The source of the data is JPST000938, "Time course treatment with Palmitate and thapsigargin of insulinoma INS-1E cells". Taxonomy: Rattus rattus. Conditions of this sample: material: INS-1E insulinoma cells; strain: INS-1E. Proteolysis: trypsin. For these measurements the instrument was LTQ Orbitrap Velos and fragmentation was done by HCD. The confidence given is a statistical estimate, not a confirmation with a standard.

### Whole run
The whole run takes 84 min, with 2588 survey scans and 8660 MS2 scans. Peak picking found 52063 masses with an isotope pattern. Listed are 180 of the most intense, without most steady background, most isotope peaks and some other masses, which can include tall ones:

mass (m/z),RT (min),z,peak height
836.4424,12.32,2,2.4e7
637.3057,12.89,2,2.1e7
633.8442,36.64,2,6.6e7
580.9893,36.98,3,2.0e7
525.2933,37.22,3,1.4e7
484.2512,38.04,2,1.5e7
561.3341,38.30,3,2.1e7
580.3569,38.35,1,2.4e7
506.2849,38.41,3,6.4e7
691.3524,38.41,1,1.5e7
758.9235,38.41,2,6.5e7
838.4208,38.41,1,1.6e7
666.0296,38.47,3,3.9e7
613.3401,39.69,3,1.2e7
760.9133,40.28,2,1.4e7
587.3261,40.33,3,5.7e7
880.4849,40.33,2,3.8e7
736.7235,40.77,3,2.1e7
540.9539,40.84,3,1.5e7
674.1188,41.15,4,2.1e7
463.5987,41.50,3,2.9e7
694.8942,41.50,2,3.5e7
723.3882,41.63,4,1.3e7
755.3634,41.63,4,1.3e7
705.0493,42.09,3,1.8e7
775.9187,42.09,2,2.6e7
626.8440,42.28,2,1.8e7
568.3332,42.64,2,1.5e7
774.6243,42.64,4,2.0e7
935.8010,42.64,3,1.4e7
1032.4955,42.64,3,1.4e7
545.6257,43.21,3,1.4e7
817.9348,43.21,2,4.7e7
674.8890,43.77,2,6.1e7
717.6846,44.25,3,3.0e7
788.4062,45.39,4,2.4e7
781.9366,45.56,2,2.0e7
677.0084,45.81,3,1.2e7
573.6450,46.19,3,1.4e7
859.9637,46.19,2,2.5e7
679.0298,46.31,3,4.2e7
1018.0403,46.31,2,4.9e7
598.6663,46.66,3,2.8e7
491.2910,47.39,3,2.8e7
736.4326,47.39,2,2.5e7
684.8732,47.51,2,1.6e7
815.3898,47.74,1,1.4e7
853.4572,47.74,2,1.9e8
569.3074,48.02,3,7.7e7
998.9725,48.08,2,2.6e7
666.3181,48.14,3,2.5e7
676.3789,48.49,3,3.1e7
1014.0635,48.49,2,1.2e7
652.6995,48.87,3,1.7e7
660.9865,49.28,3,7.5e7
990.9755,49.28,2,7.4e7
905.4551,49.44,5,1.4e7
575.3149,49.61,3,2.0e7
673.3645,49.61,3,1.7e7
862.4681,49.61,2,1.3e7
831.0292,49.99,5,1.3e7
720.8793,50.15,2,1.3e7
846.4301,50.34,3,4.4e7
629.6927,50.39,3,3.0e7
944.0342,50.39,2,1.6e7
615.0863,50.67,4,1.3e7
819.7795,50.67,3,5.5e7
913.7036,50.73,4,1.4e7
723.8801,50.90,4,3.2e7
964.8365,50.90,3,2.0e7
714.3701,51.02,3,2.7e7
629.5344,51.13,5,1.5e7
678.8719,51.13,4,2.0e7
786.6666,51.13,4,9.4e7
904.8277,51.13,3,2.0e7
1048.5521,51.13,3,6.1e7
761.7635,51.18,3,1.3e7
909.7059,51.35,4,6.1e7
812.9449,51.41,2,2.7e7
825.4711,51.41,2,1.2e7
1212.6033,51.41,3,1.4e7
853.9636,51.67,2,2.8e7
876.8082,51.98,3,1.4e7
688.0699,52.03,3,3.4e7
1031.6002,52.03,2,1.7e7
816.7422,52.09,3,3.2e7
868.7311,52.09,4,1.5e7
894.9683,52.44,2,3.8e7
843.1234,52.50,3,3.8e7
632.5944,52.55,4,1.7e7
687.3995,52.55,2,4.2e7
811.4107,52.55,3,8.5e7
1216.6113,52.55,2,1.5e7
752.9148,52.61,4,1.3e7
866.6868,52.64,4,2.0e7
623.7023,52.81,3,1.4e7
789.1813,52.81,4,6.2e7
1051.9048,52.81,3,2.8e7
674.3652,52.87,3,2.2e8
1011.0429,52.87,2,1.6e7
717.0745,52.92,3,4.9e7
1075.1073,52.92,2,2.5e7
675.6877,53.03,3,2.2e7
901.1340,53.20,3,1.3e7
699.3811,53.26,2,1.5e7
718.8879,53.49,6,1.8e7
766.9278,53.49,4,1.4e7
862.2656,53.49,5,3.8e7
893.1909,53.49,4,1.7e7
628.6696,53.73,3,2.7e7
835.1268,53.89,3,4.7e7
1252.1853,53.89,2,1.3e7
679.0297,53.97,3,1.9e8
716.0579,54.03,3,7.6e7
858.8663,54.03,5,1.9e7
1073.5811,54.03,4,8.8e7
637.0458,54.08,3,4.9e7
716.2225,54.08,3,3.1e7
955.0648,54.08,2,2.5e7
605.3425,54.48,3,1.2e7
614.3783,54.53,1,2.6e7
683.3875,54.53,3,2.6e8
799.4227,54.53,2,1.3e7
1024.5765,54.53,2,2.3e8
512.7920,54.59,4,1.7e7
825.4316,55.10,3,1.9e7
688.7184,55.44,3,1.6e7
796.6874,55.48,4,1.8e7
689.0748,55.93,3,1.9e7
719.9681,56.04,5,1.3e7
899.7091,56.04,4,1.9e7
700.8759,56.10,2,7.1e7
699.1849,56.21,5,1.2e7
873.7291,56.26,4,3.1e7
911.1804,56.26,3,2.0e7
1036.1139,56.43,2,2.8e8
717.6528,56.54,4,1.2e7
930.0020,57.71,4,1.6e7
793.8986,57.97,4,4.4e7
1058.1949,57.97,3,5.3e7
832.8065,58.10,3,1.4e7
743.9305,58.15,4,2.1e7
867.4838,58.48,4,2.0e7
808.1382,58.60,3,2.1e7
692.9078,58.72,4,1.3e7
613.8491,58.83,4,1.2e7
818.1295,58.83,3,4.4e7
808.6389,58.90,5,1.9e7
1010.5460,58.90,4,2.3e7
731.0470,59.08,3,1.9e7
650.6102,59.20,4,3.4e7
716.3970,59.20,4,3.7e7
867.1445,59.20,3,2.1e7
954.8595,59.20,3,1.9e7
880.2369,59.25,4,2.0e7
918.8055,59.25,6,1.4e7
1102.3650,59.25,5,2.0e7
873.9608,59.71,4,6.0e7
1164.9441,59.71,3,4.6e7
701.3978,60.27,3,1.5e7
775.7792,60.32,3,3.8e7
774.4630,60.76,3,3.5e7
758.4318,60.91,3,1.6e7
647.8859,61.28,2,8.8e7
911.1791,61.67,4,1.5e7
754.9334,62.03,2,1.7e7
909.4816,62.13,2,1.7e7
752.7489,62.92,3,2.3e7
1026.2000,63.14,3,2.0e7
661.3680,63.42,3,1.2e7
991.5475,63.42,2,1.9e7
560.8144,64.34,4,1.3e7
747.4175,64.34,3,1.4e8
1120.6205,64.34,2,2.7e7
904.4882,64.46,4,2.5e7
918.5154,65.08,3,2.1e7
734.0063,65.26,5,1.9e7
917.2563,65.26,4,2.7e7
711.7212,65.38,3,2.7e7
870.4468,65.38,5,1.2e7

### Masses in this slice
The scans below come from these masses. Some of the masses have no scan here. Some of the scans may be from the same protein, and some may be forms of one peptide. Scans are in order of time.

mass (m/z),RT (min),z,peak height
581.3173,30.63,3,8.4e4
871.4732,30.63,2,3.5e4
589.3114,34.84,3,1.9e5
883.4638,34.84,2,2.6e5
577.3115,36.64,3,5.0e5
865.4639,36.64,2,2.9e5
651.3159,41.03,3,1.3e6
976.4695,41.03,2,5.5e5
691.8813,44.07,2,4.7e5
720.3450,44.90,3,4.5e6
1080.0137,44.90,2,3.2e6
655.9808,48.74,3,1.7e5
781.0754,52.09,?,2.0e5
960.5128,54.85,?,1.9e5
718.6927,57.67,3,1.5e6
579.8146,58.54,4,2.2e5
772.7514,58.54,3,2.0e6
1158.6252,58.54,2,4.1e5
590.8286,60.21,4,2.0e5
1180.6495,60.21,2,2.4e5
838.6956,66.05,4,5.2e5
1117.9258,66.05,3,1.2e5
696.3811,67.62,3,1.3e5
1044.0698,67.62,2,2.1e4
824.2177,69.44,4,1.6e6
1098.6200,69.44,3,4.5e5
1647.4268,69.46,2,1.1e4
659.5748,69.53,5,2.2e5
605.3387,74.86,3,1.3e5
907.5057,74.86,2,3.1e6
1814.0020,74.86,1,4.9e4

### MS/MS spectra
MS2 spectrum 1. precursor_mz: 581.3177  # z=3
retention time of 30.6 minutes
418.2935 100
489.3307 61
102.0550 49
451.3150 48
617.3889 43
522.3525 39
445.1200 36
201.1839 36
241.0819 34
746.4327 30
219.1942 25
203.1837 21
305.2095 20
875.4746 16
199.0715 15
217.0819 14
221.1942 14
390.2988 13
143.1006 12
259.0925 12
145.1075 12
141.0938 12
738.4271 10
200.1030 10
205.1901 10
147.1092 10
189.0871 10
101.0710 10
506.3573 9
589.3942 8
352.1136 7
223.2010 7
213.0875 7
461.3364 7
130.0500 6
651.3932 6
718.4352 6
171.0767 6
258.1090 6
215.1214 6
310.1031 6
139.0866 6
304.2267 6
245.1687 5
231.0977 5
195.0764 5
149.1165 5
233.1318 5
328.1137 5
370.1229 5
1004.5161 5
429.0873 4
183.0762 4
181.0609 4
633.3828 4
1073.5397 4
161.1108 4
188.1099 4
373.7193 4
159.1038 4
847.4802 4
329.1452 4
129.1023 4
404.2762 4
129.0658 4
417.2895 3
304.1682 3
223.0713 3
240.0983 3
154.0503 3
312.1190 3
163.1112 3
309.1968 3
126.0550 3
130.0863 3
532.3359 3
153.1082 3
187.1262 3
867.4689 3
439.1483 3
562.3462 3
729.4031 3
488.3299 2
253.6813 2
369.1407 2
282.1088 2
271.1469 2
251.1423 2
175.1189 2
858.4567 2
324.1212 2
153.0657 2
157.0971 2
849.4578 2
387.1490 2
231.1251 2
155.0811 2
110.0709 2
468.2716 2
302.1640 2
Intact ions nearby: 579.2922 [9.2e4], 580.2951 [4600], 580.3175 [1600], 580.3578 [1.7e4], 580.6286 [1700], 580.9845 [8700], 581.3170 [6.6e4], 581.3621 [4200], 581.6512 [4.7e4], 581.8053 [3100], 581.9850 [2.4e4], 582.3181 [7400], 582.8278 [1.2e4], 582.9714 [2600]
Top hit: [iTRAQ8plex]-LAQEEESEAK[iTRAQ8plex]
Match confidence: high
From: Pescadillo homolog (Pes1, Q3B8N8, Rattus norvegicus)
Fragment annotation: 451.3150 [y1] | 522.3525 [y2] | 651.3932 [y3] | 738.4271 [y4] | 867.4689 [y5] | 418.2935 [b1] | 489.3307 [b2] | 617.3889 [b3] | 746.4327 [b4] | 875.4746 [b5] | 1004.5161 [b6] | 633.3828 [y3-H2O] | 849.4578 [y5-H2O] | 729.4031 [b4-NH3] | 1073.5397 [b7-H2O] | 390.2988 [a1] | 461.3364 [a2] | 589.3942 [a3] | 718.4352 [a4] | 847.4802 [a5] | 189.0871 [int(ES-CO)] | 199.0715 [int(ES-H2O)] | 200.1030 [int(AQ)] | 217.0819 [int(ES)] | 231.0977 [int(EE-CO)] | 240.0983 [int(QE-H2O)] | 241.0819 [int(EE-H2O)] | 258.1090 [int(QE)] | 259.0925 [int(EE)] | 329.1452 [int(AQE)] | 369.1407 [int(QEE-H2O)] | 387.1490 [int(QEE)] | 101.0710 [immonium Q] | 102.0550 [immonium E] | 305.2095 [cleaved tag]

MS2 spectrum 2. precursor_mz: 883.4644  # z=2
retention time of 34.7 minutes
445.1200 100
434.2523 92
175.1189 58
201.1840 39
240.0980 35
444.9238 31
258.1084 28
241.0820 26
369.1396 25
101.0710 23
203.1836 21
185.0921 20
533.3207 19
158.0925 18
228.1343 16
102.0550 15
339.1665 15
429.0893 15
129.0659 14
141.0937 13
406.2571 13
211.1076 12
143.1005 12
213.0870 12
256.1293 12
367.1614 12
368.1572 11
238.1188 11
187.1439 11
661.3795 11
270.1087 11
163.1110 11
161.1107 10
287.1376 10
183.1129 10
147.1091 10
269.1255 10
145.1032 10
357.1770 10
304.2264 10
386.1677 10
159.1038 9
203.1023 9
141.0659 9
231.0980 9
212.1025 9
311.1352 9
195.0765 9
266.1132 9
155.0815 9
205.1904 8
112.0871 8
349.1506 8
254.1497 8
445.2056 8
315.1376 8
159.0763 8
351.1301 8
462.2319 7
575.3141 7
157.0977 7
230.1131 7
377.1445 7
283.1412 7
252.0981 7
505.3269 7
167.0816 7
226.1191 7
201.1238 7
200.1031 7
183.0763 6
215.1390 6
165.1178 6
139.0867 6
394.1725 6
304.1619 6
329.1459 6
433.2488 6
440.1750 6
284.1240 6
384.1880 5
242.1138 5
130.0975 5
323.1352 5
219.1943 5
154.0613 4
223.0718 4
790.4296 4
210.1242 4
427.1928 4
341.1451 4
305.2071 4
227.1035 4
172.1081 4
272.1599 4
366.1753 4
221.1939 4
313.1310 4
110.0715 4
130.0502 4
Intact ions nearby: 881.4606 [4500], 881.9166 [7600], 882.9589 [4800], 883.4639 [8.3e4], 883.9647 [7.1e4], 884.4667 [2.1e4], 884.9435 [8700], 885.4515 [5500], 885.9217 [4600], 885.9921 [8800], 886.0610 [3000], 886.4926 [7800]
Top hit: [iTRAQ8plex]-EVQEQATTLGTER
Match confidence: high
From: Kinesin-like protein KIFC1 (Kifc1, Q5XI63, Rattus norvegicus)
Fragment annotation: 175.1189 [y1] | 304.1619 [y2] | 462.2319 [y4] | 575.3141 [y5] | 434.2523 [b1] | 533.3207 [b2] | 661.3795 [b3] | 790.4296 [b4] | 158.0925 [y1-NH3] | 287.1376 [y2-NH3] | 445.2056 [y4-NH3] | 406.2571 [a1] | 505.3269 [a2] | 254.1497 [int(TLG-H2O)] | 272.1599 [int(TLG)] | 311.1352 [int(EQA-H2O)] | 329.1459 [int(EQA)] | 339.1665 [int(VQE-H2O)] | 357.1770 [int(VQE)] | 368.1572 [int(QEQ-H2O)] | 386.1677 [int(QEQ)] | 101.0710 [immonium Q] | 102.0550 [immonium E] | 112.0871 [immonium R-NH3] | 305.2071 [cleaved tag]

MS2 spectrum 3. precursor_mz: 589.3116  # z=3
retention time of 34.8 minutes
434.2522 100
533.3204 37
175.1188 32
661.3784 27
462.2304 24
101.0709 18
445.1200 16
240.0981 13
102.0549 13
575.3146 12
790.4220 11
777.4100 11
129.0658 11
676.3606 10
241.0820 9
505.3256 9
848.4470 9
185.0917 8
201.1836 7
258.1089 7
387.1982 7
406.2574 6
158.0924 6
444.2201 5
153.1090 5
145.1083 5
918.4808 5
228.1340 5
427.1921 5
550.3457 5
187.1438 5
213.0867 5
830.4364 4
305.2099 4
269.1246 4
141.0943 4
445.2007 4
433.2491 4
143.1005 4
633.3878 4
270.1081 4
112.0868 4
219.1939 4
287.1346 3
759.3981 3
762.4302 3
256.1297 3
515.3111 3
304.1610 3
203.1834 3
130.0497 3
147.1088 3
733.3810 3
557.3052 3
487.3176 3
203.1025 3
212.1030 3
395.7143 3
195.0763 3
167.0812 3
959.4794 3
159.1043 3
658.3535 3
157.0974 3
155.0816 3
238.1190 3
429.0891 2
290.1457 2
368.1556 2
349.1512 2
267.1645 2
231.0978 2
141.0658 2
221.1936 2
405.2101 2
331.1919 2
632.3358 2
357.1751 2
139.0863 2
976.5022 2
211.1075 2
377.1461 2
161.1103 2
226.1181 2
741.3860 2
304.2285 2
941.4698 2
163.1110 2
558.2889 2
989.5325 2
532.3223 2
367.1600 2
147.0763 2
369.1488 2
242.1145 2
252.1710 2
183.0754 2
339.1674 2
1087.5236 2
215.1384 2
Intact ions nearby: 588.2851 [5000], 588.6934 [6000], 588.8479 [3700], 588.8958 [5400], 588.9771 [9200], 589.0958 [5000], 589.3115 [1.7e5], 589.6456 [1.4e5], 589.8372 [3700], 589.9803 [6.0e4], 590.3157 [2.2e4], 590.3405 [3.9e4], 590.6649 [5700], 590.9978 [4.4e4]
Same neutral mass as scan 2, in a different charge state and at about the same time. Recurring here: scan 2's b1, b2, b3, b4, y1, y2, y4 and y5.
Top hit: [iTRAQ8plex]-EVQEQATTLGTER
Match confidence: high
From: Kinesin-like protein KIFC1 (Kifc1, Q5XI63, Rattus norvegicus)
Fragment annotation: 175.1188 [y1] | 304.1610 [y2] | 405.2101 [y3] | 462.2304 [y4] | 575.3146 [y5] | 676.3606 [y6] | 777.4100 [y7] | 848.4470 [y8] | 976.5022 [y9] | 434.2522 [b1] | 533.3204 [b2] | 661.3784 [b3] | 790.4220 [b4] | 918.4808 [b5] | 158.0924 [y1-NH3] | 287.1346 [y2-NH3] | 387.1982 [y3-H2O] | 444.2201 [y4-H2O] | 445.2007 [y4-NH3] | 557.3052 [y5-H2O] | 558.2889 [y5-NH3] | 658.3535 [y6-H2O] | 759.3981 [y7-H2O] | 830.4364 [y8-H2O] | 959.4794 [y9-NH3] | 1087.5236 [y10-H2O] | 515.3111 [b2-H2O] | 406.2574 [a1] | 505.3256 [a2] | 633.3878 [a3] | 762.4302 [a4] | 185.0917 [int(TT-H2O)] | 187.1438 [int(TL-CO)] | 203.1025 [int(TT)] | 213.0867 [int(TE-H2O)] | 215.1384 [int(TL)] | 228.1340 [int(VQ)] | 231.0978 [int(TE)] | 240.0981 [int(QE-H2O)] | 258.1089 [int(QE)] | 339.1674 [int(VQE-H2O)] | 357.1751 [int(VQE)] | 101.0709 [immonium Q] | 102.0549 [immonium E] | 112.0868 [immonium R-NH3] | 305.2099 [cleaved tag]

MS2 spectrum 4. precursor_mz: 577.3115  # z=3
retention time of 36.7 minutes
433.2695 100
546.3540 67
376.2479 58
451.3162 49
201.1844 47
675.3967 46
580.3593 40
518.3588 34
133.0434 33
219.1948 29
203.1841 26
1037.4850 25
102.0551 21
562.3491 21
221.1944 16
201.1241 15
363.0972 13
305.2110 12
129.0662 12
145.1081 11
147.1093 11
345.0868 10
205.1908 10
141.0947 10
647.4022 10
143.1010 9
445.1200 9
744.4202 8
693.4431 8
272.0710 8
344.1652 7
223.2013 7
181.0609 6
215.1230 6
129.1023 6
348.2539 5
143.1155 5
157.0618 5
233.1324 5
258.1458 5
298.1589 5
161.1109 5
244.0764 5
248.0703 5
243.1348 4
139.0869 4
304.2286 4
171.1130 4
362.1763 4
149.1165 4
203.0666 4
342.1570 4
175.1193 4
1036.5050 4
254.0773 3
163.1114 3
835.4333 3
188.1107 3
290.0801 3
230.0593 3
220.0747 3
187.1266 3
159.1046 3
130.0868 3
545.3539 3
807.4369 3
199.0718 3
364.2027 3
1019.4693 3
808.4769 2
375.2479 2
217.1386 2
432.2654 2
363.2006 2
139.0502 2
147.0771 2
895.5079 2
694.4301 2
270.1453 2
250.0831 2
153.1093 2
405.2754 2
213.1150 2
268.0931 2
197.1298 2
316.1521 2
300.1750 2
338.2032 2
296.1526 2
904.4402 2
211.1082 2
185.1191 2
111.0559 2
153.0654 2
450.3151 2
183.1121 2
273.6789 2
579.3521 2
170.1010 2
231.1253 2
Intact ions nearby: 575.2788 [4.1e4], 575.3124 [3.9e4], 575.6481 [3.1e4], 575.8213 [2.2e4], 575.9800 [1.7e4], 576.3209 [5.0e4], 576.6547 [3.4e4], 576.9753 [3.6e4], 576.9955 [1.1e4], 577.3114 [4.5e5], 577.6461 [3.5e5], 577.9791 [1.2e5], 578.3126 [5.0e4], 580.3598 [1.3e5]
Top hit: [iTRAQ8plex]-AGLEC[Carbamidomethyl]SDIEK[iTRAQ8plex]
Match confidence: high
From: Kalirin (Kalrn, P97924, Rattus norvegicus)
Fragment annotation: 451.3162 [y1] | 580.3593 [y2] | 693.4431 [y3] | 808.4769 [y4] | 895.5079 [y5] | 376.2479 [b1] | 433.2695 [b2] | 546.3540 [b3] | 675.3967 [b4] | 835.4333 [b5] | 1037.4850 [b7] | 562.3491 [y2-H2O] | 904.4402 [b6-H2O] | 1019.4693 [b7-H2O] | 348.2539 [a1] | 405.2754 [a2] | 518.3588 [a3] | 647.4022 [a4] | 807.4369 [a5] | 143.1155 [int(GL-CO)] | 171.1130 [int(GL)] | 203.0666 [int(SD)] | 220.0747 [int(C[Carbamidomethyl]S-CO)] | 230.0593 [int(C[Carbamidomethyl]S-H2O)] | 243.1348 [int(LE)] | 248.0703 [int(C[Carbamidomethyl]S)] | 272.0710 [int(EC[Carbamidomethyl]-H2O)] | 290.0801 [int(EC[Carbamidomethyl])] | 316.1521 [int(SDI)] | 345.0868 [int(C[Carbamidomethyl]SD-H2O)] | 363.0972 [int(C[Carbamidomethyl]SD)] | 102.0551 [immonium E] | 133.0434 [immonium C(cam)] | 305.2110 [cleaved tag]

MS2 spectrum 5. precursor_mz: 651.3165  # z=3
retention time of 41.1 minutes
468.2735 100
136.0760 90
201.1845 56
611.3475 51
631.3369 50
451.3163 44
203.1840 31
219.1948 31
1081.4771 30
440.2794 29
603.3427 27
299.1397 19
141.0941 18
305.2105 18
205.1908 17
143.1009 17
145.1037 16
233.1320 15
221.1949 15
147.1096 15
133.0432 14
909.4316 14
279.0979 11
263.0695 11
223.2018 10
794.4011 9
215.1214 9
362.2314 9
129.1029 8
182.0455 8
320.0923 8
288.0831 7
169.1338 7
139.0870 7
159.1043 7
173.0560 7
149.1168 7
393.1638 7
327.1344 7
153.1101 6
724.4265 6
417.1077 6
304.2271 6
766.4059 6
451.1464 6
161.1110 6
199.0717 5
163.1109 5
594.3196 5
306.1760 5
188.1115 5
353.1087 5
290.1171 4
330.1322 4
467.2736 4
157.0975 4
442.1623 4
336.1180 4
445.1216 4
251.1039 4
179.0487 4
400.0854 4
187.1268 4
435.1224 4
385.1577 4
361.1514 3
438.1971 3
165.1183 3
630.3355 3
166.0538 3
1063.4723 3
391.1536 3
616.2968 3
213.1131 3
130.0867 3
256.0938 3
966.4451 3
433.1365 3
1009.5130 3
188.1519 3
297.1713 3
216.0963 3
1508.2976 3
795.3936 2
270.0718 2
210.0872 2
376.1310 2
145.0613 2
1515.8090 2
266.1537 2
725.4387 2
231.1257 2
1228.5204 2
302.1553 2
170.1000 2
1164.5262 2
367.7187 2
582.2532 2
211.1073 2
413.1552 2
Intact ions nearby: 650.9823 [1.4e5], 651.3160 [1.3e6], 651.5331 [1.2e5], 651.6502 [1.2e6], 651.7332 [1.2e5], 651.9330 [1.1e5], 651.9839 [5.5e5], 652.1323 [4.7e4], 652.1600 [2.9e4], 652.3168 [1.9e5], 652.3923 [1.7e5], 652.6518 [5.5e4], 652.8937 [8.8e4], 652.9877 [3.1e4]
Top hit: [iTRAQ8plex]-YYYDGDM[Oxidation]IC[Carbamidomethyl]K[iTRAQ8plex]
Match confidence: high
From: GA binding protein transcription factor subunit alpha (Gabpa, D4ACQ9, Rattus norvegicus)
Fragment annotation: 451.3163 [y1] | 611.3475 [y2] | 306.1760 [y2^2] | 724.4265 [y3] | 468.2735 [b1] | 631.3369 [b2] | 794.4011 [b3] | 909.4316 [b4] | 966.4451 [b5] | 1081.4771 [b6] | 1228.5204 [b7] | 594.3196 [y2-NH3] | 1063.4723 [b6-H2O] | 1164.5262 [b7-CH4SO] | 440.2794 [a1] | 603.3427 [a2] | 766.4059 [a3] | 145.0613 [int(DG-CO)] | 173.0560 [int(DG)] | 251.1039 [int(YD-CO)] | 263.0695 [int(DM[Oxidation])] | 279.0979 [int(YD)] | 288.0831 [int(DGD)] | 299.1397 [int(YY-CO)] | 320.0923 [int(GDM[Oxidation])] | 327.1344 [int(YY)] | 336.1180 [int(YDG)] | 435.1224 [int(DGDM[Oxidation])] | 442.1623 [int(YYD)] | 451.1464 [int(YDGD)] | 133.0432 [immonium C(cam)] | 136.0760 [immonium Y] | 305.2105 [cleaved tag] | 725.4387 [y3 M+1] | 795.3936 [b3 M+1]

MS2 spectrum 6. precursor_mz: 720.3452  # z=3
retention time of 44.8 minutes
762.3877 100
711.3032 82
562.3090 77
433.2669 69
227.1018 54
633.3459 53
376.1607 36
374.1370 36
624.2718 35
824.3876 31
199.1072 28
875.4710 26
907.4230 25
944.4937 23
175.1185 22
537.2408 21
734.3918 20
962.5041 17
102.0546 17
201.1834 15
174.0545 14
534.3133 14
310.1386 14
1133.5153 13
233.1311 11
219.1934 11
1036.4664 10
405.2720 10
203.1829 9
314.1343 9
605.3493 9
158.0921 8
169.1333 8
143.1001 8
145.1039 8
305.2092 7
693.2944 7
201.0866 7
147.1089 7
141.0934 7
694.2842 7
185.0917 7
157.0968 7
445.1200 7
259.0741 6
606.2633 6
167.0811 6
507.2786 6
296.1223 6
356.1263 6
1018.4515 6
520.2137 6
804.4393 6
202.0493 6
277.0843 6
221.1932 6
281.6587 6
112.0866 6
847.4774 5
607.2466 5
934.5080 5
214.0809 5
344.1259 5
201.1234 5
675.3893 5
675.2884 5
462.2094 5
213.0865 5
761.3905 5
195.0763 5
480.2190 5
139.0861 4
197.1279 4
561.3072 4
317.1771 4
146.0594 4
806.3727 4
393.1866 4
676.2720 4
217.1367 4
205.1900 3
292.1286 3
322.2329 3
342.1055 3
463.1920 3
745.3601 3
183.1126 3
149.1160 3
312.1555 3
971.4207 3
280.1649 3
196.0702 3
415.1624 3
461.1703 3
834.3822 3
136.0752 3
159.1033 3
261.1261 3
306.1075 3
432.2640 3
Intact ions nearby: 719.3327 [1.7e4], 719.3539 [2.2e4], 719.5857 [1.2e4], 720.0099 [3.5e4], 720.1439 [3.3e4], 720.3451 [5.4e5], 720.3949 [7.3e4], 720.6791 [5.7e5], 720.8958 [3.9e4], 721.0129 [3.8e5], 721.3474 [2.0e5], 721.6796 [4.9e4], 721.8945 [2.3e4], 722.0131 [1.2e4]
Top hit: [iTRAQ8plex]-QEAELSPEM[Oxidation]ISSGSW[Dioxidation]R
Match confidence: fairly high
From: Phenylalanine--tRNA ligase alpha subunit (Farsa, Q505J8, Rattus norvegicus)
Fragment annotation: 175.1185 [y1] | 393.1866 [y2] | 480.2190 [y3] | 537.2408 [y4] | 624.2718 [y5] | 711.3032 [y6] | 824.3876 [y7] | 971.4207 [y8] | 433.2669 [b1] | 562.3090 [b2] | 633.3459 [b3] | 762.3877 [b4] | 875.4710 [b5] | 962.5041 [b6] | 158.0921 [y1-NH3] | 376.1607 [y2-NH3] | 462.2094 [y3-H2O] | 463.1920 [y3-NH3] | 520.2137 [y4-NH3] | 606.2633 [y5-H2O] | 607.2466 [y5-NH3] | 693.2944 [y6-H2O] | 694.2842 [y6-NH3] | 806.3727 [y7-H2O] | 907.4230 [y8-CH4SO] | 1036.4664 [y9-CH4SO] | 1133.5153 [y10-CH4SO] | 745.3601 [b4-NH3] | 944.4937 [b6-H2O] | 405.2720 [a1] | 534.3133 [a2] | 605.3493 [a3] | 734.3918 [a4] | 847.4774 [a5] | 934.5080 [a6] | 157.0968 [int(SP-CO)] | 167.0811 [int(SP-H2O)] | 183.1126 [int(LS-H2O)] | 185.0917 [int(SP)] | 199.1072 [int(PE-CO)] | 201.0866 [int(EA)] | 201.1234 [int(LS)] | 227.1018 [int(PE)] | 233.1311 [int(M[Oxidation]I-CO)] | 259.0741 [int(EM[Oxidation]-H2O)] | 261.1261 [int(M[Oxidation]I)] | 277.0843 [int(EM[Oxidation])] | 296.1223 [int(SPE-H2O)] | 306.1075 [int(SW[Dioxidation])] | 314.1343 [int(SPE)] | 356.1263 [int(PEM[Oxidation]-H2O)] | 374.1370 [int(PEM[Oxidation])] | 461.1703 [int(SPEM[Oxidation])] | 102.0546 [immonium E] | 112.0866 [immonium R-NH3] | 305.2092 [cleaved tag]

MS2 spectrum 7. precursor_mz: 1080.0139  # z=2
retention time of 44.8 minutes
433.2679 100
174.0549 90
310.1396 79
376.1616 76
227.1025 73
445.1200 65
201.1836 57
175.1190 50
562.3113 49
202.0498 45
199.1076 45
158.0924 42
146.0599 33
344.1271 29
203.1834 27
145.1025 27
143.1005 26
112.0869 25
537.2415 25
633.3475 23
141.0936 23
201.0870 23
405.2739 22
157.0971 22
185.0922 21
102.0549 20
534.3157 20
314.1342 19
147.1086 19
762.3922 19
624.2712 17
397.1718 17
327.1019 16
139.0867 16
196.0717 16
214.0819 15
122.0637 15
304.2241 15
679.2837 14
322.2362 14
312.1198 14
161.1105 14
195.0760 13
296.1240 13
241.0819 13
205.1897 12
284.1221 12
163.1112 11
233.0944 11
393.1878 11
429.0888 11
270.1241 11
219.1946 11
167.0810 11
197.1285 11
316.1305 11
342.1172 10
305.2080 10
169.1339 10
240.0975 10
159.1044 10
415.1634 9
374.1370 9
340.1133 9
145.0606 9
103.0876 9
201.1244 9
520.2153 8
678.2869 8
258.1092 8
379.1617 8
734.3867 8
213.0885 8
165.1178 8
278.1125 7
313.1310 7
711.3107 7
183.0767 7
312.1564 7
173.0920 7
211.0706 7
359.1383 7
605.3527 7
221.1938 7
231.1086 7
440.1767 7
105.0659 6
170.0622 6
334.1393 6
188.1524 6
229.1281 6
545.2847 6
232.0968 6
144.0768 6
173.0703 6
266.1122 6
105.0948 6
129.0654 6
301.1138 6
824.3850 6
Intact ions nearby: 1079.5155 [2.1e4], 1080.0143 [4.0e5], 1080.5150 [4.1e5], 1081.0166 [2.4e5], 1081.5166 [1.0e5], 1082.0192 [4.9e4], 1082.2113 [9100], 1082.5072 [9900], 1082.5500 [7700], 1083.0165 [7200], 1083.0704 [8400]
The same neutral mass as scan 6, in a different charge state and at about the same time. Recurring here: scan 6's b3, b4, y1, y2, y4, y5, y6 and y7.
Top hit: [iTRAQ8plex]-QEAELSPEM[Oxidation]ISSGSW[Dioxidation]R
Match confidence: medium
Also possible: [iTRAQ8plex]-QEAELSP[Oxidation]EMISSGSW[Dioxidation]R - very low
Same sequence; the site is what is uncertain.
From: Phenylalanine--tRNA ligase alpha subunit (Farsa, Q505J8, Rattus norvegicus)
Fragment annotation under the best match: 175.1190 [y1] | 393.1878 [y2] | 537.2415 [y4] | 624.2712 [y5] | 711.3107 [y6] | 824.3850 [y7] | 433.2679 [b1] | 562.3113 [b2] | 633.3475 [b3] | 762.3922 [b4] | 158.0924 [y1-NH3] | 376.1616 [y2-NH3] | 520.2153 [y4-NH3] | 545.2847 [b2-NH3] | 405.2739 [a1] | 534.3157 [a2] | 605.3527 [a3] | 734.3867 [a4] | 214.0819 [int(SSG-H2O)] | 232.0968 [int(SSG)] | 296.1240 [int(SPE-H2O)] | 314.1342 [int(SPE)] | 374.1370 [int(PEM[Oxidation])] | 102.0549 [immonium E] | 112.0869 [immonium R-NH3] | 305.2080 [cleaved tag]

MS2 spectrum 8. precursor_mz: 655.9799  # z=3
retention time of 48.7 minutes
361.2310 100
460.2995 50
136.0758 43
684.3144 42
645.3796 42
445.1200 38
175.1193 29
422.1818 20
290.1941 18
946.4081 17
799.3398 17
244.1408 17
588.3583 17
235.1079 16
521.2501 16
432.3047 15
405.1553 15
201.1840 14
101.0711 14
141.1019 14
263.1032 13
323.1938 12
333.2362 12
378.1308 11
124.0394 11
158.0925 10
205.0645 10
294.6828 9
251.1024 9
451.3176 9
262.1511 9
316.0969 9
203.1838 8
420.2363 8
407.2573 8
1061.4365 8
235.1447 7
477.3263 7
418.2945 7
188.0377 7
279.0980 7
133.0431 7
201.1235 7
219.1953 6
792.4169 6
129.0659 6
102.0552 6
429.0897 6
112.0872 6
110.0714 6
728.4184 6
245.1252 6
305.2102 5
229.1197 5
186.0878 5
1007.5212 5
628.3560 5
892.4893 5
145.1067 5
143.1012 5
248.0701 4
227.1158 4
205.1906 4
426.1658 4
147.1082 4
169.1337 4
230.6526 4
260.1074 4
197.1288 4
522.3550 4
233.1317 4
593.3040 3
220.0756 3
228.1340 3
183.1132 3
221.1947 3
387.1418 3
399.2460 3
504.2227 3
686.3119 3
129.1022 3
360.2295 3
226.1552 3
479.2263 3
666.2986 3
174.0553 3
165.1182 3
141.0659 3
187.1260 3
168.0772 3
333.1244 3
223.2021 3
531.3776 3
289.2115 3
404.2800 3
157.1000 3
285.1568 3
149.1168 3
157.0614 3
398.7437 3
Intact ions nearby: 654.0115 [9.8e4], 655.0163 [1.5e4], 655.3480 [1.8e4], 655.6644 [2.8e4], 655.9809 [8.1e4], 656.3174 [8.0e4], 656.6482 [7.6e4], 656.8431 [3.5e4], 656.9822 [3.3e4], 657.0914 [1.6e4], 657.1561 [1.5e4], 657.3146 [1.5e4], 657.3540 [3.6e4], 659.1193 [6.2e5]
Top hit: unassigned

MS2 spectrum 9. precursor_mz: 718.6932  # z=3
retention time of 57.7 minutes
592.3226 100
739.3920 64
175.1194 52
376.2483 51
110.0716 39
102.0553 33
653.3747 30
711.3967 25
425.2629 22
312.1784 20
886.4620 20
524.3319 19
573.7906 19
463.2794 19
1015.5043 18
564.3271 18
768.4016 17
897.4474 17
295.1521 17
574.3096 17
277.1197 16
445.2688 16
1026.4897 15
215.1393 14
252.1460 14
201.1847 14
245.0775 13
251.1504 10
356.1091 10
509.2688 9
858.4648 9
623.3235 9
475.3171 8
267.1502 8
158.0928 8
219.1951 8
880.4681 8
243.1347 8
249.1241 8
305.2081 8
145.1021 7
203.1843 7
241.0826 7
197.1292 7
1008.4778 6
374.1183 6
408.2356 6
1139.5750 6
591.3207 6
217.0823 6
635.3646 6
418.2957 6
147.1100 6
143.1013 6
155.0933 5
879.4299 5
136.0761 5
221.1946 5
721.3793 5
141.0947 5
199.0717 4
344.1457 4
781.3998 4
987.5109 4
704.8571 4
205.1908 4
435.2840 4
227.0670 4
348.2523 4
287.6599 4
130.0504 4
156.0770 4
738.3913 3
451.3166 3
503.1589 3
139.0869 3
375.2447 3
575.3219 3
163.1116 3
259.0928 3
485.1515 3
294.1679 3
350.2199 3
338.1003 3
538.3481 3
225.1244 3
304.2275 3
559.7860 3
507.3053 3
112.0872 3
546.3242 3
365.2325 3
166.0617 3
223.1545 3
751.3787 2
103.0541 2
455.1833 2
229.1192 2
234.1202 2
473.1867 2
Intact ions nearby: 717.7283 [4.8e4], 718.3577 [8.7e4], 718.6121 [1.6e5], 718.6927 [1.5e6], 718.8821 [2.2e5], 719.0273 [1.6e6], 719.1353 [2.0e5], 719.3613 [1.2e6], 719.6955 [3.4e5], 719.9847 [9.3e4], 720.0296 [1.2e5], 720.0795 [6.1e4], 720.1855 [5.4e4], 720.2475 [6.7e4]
Top hit: [iTRAQ8plex]-ASEFFELEEDEVLHR
Match confidence: high
From: Kinetochore associated 1 (Kntc1, A0A8I6G9X6, Rattus norvegicus)
Fragment annotation: 175.1194 [y1] | 312.1784 [y2] | 425.2629 [y3] | 524.3319 [y4] | 653.3747 [y5] | 768.4016 [y6] | 897.4474 [y7] | 1026.4897 [y8] | 1139.5750 [y9] | 376.2483 [b1] | 463.2794 [b2] | 592.3226 [b3] | 739.3920 [b4] | 886.4620 [b5] | 1015.5043 [b6] | 158.0928 [y1-NH3] | 294.1679 [y2-H2O] | 295.1521 [y2-NH3] | 408.2356 [y3-NH3] | 507.3053 [y4-NH3] | 635.3646 [y5-H2O] | 751.3787 [y6-NH3] | 879.4299 [y7-H2O] | 1008.4778 [y8-H2O] | 445.2688 [b2-H2O] | 574.3096 [b3-H2O] | 721.3793 [b4-H2O] | 348.2523 [a1] | 435.2840 [a2] | 564.3271 [a3] | 711.3967 [a4] | 858.4648 [a5] | 987.5109 [a6] | 199.0717 [int(SE-H2O)] | 215.1393 [int(EL-CO)] | 217.0823 [int(SE)] | 223.1545 [int(LH-CO)] | 225.1244 [int(EL-H2O)] | 227.0670 [int(ED-H2O)] | 229.1192 [int(EV)] | 241.0826 [int(EE-H2O)] | 243.1347 [int(EL)] | 245.0775 [int(ED)] | 249.1241 [int(EF-CO)] | 251.1504 [int(LH)] | 259.0928 [int(EE)] | 277.1197 [int(EF)] | 344.1457 [int(DEV)] | 350.2199 [int(VLH)] | 356.1091 [int(EED-H2O)] | 374.1183 [int(EED)] | 473.1867 [int(EDEV)] | 503.1589 [int(EEDE)] | 102.0553 [immonium E] | 110.0716 [immonium H] | 112.0872 [immonium R-NH3] | 305.2081 [cleaved tag] | 575.3219 [b3-H2O M+1]

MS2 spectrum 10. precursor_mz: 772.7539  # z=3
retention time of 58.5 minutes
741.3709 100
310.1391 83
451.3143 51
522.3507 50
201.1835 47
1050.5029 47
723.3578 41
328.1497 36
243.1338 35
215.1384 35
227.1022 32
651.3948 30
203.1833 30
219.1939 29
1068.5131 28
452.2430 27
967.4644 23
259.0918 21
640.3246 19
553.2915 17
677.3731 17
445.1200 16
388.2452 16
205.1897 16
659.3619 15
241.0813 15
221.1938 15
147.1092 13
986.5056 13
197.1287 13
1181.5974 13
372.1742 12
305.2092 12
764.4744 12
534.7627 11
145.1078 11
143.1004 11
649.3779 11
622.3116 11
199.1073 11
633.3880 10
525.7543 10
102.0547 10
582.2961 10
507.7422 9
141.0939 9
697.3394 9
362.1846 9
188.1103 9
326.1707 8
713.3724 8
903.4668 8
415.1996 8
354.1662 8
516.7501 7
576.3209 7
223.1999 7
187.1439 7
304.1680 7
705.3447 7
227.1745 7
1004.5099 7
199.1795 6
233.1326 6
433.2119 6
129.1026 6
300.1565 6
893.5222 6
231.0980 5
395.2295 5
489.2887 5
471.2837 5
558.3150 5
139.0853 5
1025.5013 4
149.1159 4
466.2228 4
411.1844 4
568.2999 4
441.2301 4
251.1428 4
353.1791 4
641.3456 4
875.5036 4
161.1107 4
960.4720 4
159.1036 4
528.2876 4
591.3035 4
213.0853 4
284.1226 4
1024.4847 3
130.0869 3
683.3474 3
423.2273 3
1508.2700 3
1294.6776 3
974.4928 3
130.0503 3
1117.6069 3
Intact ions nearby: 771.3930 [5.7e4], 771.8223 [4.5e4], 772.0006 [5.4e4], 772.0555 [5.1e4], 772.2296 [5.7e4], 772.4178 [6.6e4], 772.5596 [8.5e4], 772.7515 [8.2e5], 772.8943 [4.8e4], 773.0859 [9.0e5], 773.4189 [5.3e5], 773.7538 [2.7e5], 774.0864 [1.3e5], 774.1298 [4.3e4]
Top hit: [iTRAQ8plex]-M[Oxidation]TSTPETLLEEIEAK[iTRAQ8plex]
Match confidence: high
From: UPF3B, regulator of nonsense mediated mRNA decay (Upf3b, A0A0U1RRP3, Rattus norvegicus)
Fragment annotation: 451.3143 [y1] | 522.3507 [y2] | 651.3948 [y3] | 764.4744 [y4] | 893.5222 [y5] | 452.2430 [b1] | 553.2915 [b2] | 640.3246 [b3] | 741.3709 [b4] | 967.4644 [b6] | 1068.5131 [b7] | 1181.5974 [b8] | 1294.6776 [b9] | 633.3880 [y3-H2O] | 875.5036 [y5-H2O] | 489.2887 [b2-CH4SO] | 576.3209 [b3-CH4SO] | 622.3116 [b3-H2O] | 677.3731 [b4-CH4SO] | 723.3578 [b4-H2O] | 903.4668 [b6-CH4SO] | 1004.5099 [b7-CH4SO] | 1050.5029 [b7-H2O] | 1117.6069 [b8-CH4SO] | 713.3724 [a4] | 310.1391 [int(TPE-H2O)] | 328.1497 [int(TPE)] | 354.1662 [int(LEE-H2O)] | 372.1742 [int(LEE)] | 441.2301 [int(PETL)] | 683.3474 [int(PETLLE)] | 102.0547 [immonium E] | 305.2092 [cleaved tag]

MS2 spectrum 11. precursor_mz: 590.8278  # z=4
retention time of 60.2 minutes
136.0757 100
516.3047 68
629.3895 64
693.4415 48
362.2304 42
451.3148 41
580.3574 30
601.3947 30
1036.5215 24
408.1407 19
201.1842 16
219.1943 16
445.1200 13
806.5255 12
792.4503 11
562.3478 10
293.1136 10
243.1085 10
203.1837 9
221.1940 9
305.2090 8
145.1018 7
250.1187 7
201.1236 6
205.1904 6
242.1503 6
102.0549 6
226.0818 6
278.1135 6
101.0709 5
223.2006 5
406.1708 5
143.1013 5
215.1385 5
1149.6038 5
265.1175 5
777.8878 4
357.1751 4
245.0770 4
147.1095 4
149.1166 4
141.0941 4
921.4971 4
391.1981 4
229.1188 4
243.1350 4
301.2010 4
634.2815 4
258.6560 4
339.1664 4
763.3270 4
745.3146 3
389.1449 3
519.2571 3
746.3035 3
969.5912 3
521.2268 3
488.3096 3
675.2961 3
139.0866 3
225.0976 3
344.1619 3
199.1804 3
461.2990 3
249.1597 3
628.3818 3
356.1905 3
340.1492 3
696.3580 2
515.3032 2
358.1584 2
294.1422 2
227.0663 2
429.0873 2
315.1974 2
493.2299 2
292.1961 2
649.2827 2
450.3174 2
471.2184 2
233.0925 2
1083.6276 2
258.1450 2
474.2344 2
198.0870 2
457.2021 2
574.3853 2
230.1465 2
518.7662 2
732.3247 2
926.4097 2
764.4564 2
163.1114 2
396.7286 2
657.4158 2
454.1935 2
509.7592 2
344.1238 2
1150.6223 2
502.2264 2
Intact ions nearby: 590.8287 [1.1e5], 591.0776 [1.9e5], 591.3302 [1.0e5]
Top hit: [iTRAQ8plex]-GPGIYEDLQNYILEK[iTRAQ8plex]
Match confidence: high
From: Thioredoxin-related transmembrane protein 4 (Tmx4, G3V912, Rattus norvegicus)
Fragment annotation: 451.3148 [y1] | 580.3574 [y2] | 693.4415 [y3] | 806.5255 [y4] | 969.5912 [y5] | 1083.6276 [y6] | 362.2304 [b1] | 516.3047 [b3] | 629.3895 [b4] | 792.4503 [b5] | 921.4971 [b6] | 1036.5215 [b7] | 1149.6038 [b8] | 562.3478 [y2-H2O] | 488.3096 [a3] | 601.3947 [a4] | 764.4564 [a5] | 201.1236 [int(DL-CO)] | 215.1385 [int(LE-CO)] | 227.0663 [int(ED-H2O)] | 229.1188 [int(DL)] | 242.1503 [int(LQ)] | 243.1085 [int(QN)] | 243.1350 [int(LE)] | 245.0770 [int(ED)] | 250.1187 [int(NY-CO)] | 265.1175 [int(YE-CO)] | 278.1135 [int(NY)] | 293.1136 [int(YE)] | 340.1492 [int(EDL-H2O)] | 356.1905 [int(LQN)] | 357.1751 [int(DLQ)] | 358.1584 [int(EDL)] | 391.1981 [int(NYI)] | 406.1708 [int(QNY)] | 408.1407 [int(YED)] | 471.2184 [int(DLQN)] | 519.2571 [int(LQNY)] | 521.2268 [int(IYED)] | 675.2961 [int(PGIYED)] | 101.0709 [immonium Q] | 102.0549 [immonium E] | 136.0757 [immonium Y] | 305.2090 [cleaved tag] | 1150.6223 [b8 M+1]

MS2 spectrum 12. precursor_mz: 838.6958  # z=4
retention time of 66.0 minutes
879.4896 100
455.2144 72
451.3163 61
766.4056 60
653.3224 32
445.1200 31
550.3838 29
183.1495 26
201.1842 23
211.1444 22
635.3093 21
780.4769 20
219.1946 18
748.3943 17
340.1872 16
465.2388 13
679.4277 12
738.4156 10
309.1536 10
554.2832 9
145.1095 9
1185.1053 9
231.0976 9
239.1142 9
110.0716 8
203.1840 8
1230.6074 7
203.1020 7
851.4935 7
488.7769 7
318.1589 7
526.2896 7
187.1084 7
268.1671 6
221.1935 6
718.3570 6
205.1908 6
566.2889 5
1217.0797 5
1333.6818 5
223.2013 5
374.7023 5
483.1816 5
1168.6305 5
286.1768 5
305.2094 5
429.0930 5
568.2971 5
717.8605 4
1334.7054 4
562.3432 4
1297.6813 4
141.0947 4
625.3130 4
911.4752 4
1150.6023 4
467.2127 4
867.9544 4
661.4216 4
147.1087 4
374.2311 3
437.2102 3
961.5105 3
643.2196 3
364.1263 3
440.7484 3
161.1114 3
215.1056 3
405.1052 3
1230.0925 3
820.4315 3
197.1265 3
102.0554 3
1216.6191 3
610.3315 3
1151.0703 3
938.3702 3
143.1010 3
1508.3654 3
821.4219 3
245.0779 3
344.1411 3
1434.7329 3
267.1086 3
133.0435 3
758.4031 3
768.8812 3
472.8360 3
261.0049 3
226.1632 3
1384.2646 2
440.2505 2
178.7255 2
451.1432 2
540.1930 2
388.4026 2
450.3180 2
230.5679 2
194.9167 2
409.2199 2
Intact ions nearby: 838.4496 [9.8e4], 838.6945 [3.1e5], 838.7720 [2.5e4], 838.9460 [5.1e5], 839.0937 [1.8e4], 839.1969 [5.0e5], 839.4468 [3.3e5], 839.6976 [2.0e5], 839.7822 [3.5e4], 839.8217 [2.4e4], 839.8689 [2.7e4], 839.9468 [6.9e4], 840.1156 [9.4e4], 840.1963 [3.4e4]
Top hit: [iTRAQ8plex]-C[Carbamidomethyl]TSLLPLEDVVSVVTHEDC[Carbamidomethyl]ITEVK[iTRAQ8plex]
Match confidence: high
From: Inositol 1,4,5-trisphosphate-gated calcium channel ITPR3 (Itpr3, Q63269, Rattus norvegicus)
Fragment annotation: 451.3163 [y1] | 226.1632 [y1^2] | 550.3838 [y2] | 679.4277 [y3] | 780.4769 [y4] | 1168.6305 [y7] | 1434.7329 [y9] | 717.8605 [y9^2] | 465.2388 [b1] | 566.2889 [b2] | 653.3224 [b3] | 766.4056 [b4] | 879.4896 [b5] | 1333.6818 [b9] | 1230.0925 [b19^2] | 661.4216 [y3-H2O] | 1150.6023 [y7-H2O] | 635.3093 [b3-H2O] | 748.3943 [b4-H2O] | 738.4156 [a4] | 851.4935 [a5] | 183.1495 [int(LP-CO)] | 187.1084 [int(VS)] | 203.1020 [int(TE-CO)] | 211.1444 [int(LP)] | 215.1056 [int(DV)] | 231.0976 [int(TE)] | 239.1142 [int(TH)] | 245.0779 [int(ED)] | 267.1086 [int(HE)] | 268.1671 [int(VVS-H2O)] | 286.1768 [int(VVS)] | 340.1872 [int(PLE)] | 344.1411 [int(EDV)] | 405.1052 [int(EDC[Carbamidomethyl])] | 455.2144 [int(PLED)] | 483.1816 [int(THED)] | 554.2832 [int(PLEDV)] | 102.0554 [immonium E] | 110.0716 [immonium H] | 133.0435 [immonium C(cam)] | 305.2094 [cleaved tag] | 718.3570 [y9^2 M+1] | 1230.6074 [b19^2 M+1] | 1334.7054 [b9 M+1]

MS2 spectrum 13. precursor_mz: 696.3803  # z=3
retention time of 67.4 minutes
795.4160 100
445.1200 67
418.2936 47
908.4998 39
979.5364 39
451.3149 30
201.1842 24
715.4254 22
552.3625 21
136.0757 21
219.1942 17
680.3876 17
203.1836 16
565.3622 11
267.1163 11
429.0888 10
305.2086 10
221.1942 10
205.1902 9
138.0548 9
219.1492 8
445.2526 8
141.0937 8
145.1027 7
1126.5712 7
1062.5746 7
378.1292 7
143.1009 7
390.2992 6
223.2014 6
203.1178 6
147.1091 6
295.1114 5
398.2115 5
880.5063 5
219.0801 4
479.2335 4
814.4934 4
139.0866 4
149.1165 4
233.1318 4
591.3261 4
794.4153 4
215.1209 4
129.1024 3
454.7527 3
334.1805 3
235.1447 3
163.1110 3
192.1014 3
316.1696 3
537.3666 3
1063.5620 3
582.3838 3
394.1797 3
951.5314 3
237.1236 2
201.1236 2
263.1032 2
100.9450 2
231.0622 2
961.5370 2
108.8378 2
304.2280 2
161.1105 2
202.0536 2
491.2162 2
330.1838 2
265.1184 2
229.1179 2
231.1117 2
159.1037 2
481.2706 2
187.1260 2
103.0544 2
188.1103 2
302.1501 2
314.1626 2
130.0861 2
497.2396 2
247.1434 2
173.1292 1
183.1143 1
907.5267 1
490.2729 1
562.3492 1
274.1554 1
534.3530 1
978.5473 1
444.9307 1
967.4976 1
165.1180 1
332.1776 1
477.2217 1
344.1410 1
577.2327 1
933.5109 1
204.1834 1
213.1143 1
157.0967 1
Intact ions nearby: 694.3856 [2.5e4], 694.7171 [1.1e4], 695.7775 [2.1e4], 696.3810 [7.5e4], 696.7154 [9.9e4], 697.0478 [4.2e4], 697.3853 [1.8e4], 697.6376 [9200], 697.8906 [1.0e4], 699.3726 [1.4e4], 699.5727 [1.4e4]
Top hit: [iTRAQ8plex]-LFDDLAM[Oxidation]FVYTK[iTRAQ8plex]
Match confidence: high
From: Peroxisomal biogenesis factor 11 gamma (Pex11g, D4AEJ6, Rattus norvegicus)
Fragment annotation: 451.3149 [y1] | 552.3625 [y2] | 715.4254 [y3] | 814.4934 [y4] | 418.2936 [b1] | 565.3622 [b2] | 680.3876 [b3] | 795.4160 [b4] | 908.4998 [b5] | 979.5364 [b6] | 1126.5712 [b7] | 534.3530 [y2-H2O] | 1062.5746 [b7-CH4SO] | 390.2992 [a1] | 537.3666 [a2] | 880.5063 [a5] | 951.5314 [a6] | 201.1236 [int(DL-CO)] | 219.0801 [int(AM[Oxidation])] | 219.1492 [int(FV-CO)] | 229.1179 [int(DL)] | 231.0622 [int(DD)] | 237.1236 [int(YT-CO)] | 247.1434 [int(FV)] | 263.1032 [int(FD)] | 265.1184 [int(YT)] | 267.1163 [int(M[Oxidation]F-CO)] | 295.1114 [int(M[Oxidation]F)] | 344.1410 [int(DDL)] | 378.1292 [int(FDD)] | 394.1797 [int(M[Oxidation]FV)] | 479.2335 [int(LAM[Oxidation]F)] | 491.2162 [int(FDDL)] | 136.0757 [immonium Y] | 305.2086 [cleaved tag] | 1063.5620 [b7-CH4SO M+1]

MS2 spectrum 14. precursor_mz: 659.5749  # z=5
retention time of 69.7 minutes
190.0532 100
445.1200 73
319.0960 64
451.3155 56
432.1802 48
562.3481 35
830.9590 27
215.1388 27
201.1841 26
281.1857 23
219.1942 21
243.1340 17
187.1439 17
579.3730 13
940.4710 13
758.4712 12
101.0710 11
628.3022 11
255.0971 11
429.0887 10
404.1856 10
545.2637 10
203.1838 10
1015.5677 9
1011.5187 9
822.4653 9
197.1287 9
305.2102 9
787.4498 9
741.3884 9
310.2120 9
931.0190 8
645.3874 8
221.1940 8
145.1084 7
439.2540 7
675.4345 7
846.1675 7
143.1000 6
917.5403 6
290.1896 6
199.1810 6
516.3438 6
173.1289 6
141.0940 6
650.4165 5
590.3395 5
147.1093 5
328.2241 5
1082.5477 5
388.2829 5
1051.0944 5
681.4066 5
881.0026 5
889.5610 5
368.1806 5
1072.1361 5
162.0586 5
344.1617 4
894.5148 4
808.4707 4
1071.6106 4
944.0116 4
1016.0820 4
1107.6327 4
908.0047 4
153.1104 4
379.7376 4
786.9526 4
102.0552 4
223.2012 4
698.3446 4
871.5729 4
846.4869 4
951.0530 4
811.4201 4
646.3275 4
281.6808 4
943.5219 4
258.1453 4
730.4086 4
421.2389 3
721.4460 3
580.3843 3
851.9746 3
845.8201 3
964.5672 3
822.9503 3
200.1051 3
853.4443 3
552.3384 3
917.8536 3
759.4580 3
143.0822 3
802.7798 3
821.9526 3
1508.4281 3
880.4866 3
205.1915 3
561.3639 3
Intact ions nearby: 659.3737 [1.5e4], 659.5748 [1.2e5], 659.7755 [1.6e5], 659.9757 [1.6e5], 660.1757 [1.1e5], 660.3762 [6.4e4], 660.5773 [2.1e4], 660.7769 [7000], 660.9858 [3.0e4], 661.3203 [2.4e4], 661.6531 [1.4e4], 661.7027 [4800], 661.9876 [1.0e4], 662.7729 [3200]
Top hit: [Acetyl]-M[Oxidation]ELITILEK[iTRAQ8plex]TVSPDRLELEAAQK[iTRAQ8plex]
Match confidence: high
From: Importin subunit beta-1 (Kpnb1, P52296, Rattus norvegicus)
Fragment annotation: 451.3155 [y1] | 579.3730 [y2] | 290.1896 [y2^2] | 650.4165 [y3] | 721.4460 [y4] | 681.4066 [y9^2] | 787.4498 [y11^2] | 830.9590 [y12^2] | 880.4866 [y13^2] | 931.0190 [y14^2] | 845.8201 [y17^3] | 190.0532 [b1] | 319.0960 [b2] | 432.1802 [b3] | 545.2637 [b4] | 646.3275 [b5] | 561.3639 [y2-H2O] | 562.3481 [y2-NH3] | 281.6808 [y2-NH3^2] | 730.4086 [y10-NH3^2] | 821.9526 [y12-H2O^2] | 822.4653 [y12-NH3^2] | 255.0971 [b2-CH4SO] | 368.1806 [b3-CH4SO] | 628.3022 [b5-H2O] | 741.3884 [b6-H2O] | 808.4707 [b11-H2O^2] | 851.9746 [b12-H2O^2] | 162.0586 [a1] | 404.1856 [a3] | 143.0822 [int(AA)] | 187.1439 [int(IT-CO)] | 197.1287 [int(IT-H2O)] | 200.1051 [int(AQ)] | 215.1388 [int(IT)] | 243.1340 [int(EL)] | 310.2120 [int(LIT-H2O)] | 328.2241 [int(LIT)] | 675.4345 [int(LEK[iTRAQ8plex])] | 101.0710 [immonium Q] | 102.0552 [immonium E] | 305.2102 [cleaved tag] | 580.3843 [y2 M+1] | 846.1675 [y17^3 M+1] | 881.0026 [y13^2 M+1]

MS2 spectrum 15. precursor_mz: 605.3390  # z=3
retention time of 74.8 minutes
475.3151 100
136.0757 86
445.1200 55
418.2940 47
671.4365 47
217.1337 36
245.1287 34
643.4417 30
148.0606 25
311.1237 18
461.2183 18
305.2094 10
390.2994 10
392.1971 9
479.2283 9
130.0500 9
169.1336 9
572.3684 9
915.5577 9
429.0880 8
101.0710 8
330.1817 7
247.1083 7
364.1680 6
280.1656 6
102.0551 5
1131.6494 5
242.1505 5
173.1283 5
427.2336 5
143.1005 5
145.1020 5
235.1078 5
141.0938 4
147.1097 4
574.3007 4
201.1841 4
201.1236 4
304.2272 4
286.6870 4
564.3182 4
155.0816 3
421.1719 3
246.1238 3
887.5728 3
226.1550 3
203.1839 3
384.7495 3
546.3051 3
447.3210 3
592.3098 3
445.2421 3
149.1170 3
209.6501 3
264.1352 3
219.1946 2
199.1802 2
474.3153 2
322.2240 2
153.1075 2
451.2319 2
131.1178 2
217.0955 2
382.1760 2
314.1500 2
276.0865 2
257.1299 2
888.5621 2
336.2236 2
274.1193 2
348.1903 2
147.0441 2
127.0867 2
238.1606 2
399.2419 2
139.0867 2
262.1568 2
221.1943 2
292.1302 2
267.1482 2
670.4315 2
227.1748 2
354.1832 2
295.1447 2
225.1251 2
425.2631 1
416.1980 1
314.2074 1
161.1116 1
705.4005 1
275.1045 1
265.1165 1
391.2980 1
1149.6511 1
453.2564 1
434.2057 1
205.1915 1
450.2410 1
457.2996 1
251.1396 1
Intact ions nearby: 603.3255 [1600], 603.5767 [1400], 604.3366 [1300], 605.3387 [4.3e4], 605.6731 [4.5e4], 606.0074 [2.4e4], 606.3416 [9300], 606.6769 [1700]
Top hit: [iTRAQ8plex]-LGPVPFFSLLQYE
Match confidence: high
From: Adenine phosphoribosyltransferase (Aprt, P36972, Rattus norvegicus)
Fragment annotation: 148.0606 [y1] | 311.1237 [y2] | 418.2940 [b1] | 475.3151 [b2] | 572.3684 [b3] | 671.4365 [b4] | 915.5577 [b6] | 1149.6511 [b8] | 130.0500 [y1-H2O] | 421.1719 [y3-H2O] | 457.2996 [b2-H2O] | 1131.6494 [b8-H2O] | 390.2994 [a1] | 447.3210 [a2] | 643.4417 [a4] | 887.5728 [a6] | 127.0867 [int(GP-CO)] | 155.0816 [int(GP)] | 173.1283 [int(SL-CO)] | 199.1802 [int(LL-CO)] | 201.1236 [int(SL)] | 217.0955 [int(FS-H2O)] | 217.1337 [int(PF-CO)] | 227.1748 [int(LL)] | 235.1078 [int(FS)] | 242.1505 [int(LQ)] | 245.1287 [int(PF)] | 264.1352 [int(QY-CO)] | 267.1482 [int(FF-CO)] | 292.1302 [int(QY)] | 295.1447 [int(FF)] | 314.2074 [int(SLL)] | 330.1817 [int(FSL-H2O)] | 348.1903 [int(FSL)] | 364.1680 [int(FFS-H2O)] | 382.1760 [int(FFS)] | 392.1971 [int(PFF)] | 479.2283 [int(PFFS)] | 592.3098 [int(PFFSL)] | 705.4005 [int(PFFSLL)] | 101.0710 [immonium Q] | 102.0551 [immonium E] | 136.0757 [immonium Y] | 305.2094 [cleaved tag] | 391.2980 [a1 M+1] | 888.5621 [a6 M+1]

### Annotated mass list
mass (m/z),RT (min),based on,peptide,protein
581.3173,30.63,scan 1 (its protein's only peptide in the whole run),[iTRAQ8plex]-LAQEEESEAK[iTRAQ8plex],Pes1 (rests on one peptide)
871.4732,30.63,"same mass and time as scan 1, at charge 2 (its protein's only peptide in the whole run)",[iTRAQ8plex]-LAQEEESEAK[iTRAQ8plex],Pes1 (rests on one peptide)
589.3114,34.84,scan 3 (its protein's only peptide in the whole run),[iTRAQ8plex]-EVQEQATTLGTER,Kifc1 (rests on one peptide)
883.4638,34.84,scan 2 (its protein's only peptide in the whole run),[iTRAQ8plex]-EVQEQATTLGTER,Kifc1 (rests on one peptide)
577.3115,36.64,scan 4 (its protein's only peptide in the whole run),[iTRAQ8plex]-AGLEC[Carbamidomethyl]SDIEK[iTRAQ8plex],Kalrn (rests on one peptide)
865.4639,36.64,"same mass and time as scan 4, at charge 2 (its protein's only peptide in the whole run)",[iTRAQ8plex]-AGLEC[Carbamidomethyl]SDIEK[iTRAQ8plex],Kalrn (rests on one peptide)
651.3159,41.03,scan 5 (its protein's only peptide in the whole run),[iTRAQ8plex]-YYYDGDM[Oxidation]IC[Carbamidomethyl]K[iTRAQ8plex],Gabpa (rests on one peptide)
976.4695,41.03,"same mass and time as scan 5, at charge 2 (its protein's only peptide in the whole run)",[iTRAQ8plex]-YYYDGDM[Oxidation]IC[Carbamidomethyl]K[iTRAQ8plex],Gabpa (rests on one peptide)
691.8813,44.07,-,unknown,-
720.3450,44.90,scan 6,[iTRAQ8plex]-QEAELSPEM[Oxidation]ISSGSW[Dioxidation]R,Farsa
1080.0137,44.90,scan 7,[iTRAQ8plex]-QEAELSPEM[Oxidation]ISSGSW[Dioxidation]R (site uncertain),Farsa
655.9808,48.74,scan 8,unknown,-
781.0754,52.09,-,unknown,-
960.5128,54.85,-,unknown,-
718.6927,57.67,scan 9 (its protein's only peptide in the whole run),[iTRAQ8plex]-ASEFFELEEDEVLHR,Kntc1 (rests on one peptide)
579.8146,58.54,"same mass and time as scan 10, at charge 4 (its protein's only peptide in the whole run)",[iTRAQ8plex]-M[Oxidation]TSTPETLLEEIEAK[iTRAQ8plex],Upf3b (rests on one peptide)
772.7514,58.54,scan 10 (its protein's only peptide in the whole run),[iTRAQ8plex]-M[Oxidation]TSTPETLLEEIEAK[iTRAQ8plex],Upf3b (rests on one peptide)
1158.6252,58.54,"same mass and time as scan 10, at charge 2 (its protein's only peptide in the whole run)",[iTRAQ8plex]-M[Oxidation]TSTPETLLEEIEAK[iTRAQ8plex],Upf3b (rests on one peptide)
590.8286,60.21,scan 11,[iTRAQ8plex]-GPGIYEDLQNYILEK[iTRAQ8plex],Tmx4
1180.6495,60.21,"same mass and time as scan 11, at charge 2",[iTRAQ8plex]-GPGIYEDLQNYILEK[iTRAQ8plex],Tmx4
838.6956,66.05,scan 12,[iTRAQ8plex]-C[Carbamidomethyl]TSLLPLEDVVSVVTHEDC[Carbamidomethyl]ITEVK[iTRAQ8plex],Itpr3
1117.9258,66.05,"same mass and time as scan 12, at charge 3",[iTRAQ8plex]-C[Carbamidomethyl]TSLLPLEDVVSVVTHEDC[Carbamidomethyl]ITEVK[iTRAQ8plex],Itpr3
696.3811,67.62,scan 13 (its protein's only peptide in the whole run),[iTRAQ8plex]-LFDDLAM[Oxidation]FVYTK[iTRAQ8plex],Pex11g (rests on one peptide)
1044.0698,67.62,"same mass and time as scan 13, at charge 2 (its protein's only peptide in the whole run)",[iTRAQ8plex]-LFDDLAM[Oxidation]FVYTK[iTRAQ8plex],Pex11g (rests on one peptide)
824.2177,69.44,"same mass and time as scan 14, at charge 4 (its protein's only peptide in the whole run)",[Acetyl]-M[Oxidation]ELITILEK[iTRAQ8plex]TVSPDRLELEAAQK[iTRAQ8plex],Kpnb1 (rests on one peptide)
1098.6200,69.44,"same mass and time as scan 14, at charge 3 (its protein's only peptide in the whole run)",[Acetyl]-M[Oxidation]ELITILEK[iTRAQ8plex]TVSPDRLELEAAQK[iTRAQ8plex],Kpnb1 (rests on one peptide)
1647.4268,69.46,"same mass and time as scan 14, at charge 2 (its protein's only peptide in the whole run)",[Acetyl]-M[Oxidation]ELITILEK[iTRAQ8plex]TVSPDRLELEAAQK[iTRAQ8plex],Kpnb1 (rests on one peptide)
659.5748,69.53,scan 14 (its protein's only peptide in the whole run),[Acetyl]-M[Oxidation]ELITILEK[iTRAQ8plex]TVSPDRLELEAAQK[iTRAQ8plex],Kpnb1 (rests on one peptide)
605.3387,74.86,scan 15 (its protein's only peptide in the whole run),[iTRAQ8plex]-LGPVPFFSLLQYE,Aprt (rests on one peptide)
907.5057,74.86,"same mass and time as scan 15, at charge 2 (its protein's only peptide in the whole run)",[iTRAQ8plex]-LGPVPFFSLLQYE,Aprt (rests on one peptide)
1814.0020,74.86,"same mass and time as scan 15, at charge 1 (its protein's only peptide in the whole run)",[iTRAQ8plex]-LGPVPFFSLLQYE,Aprt (rests on one peptide)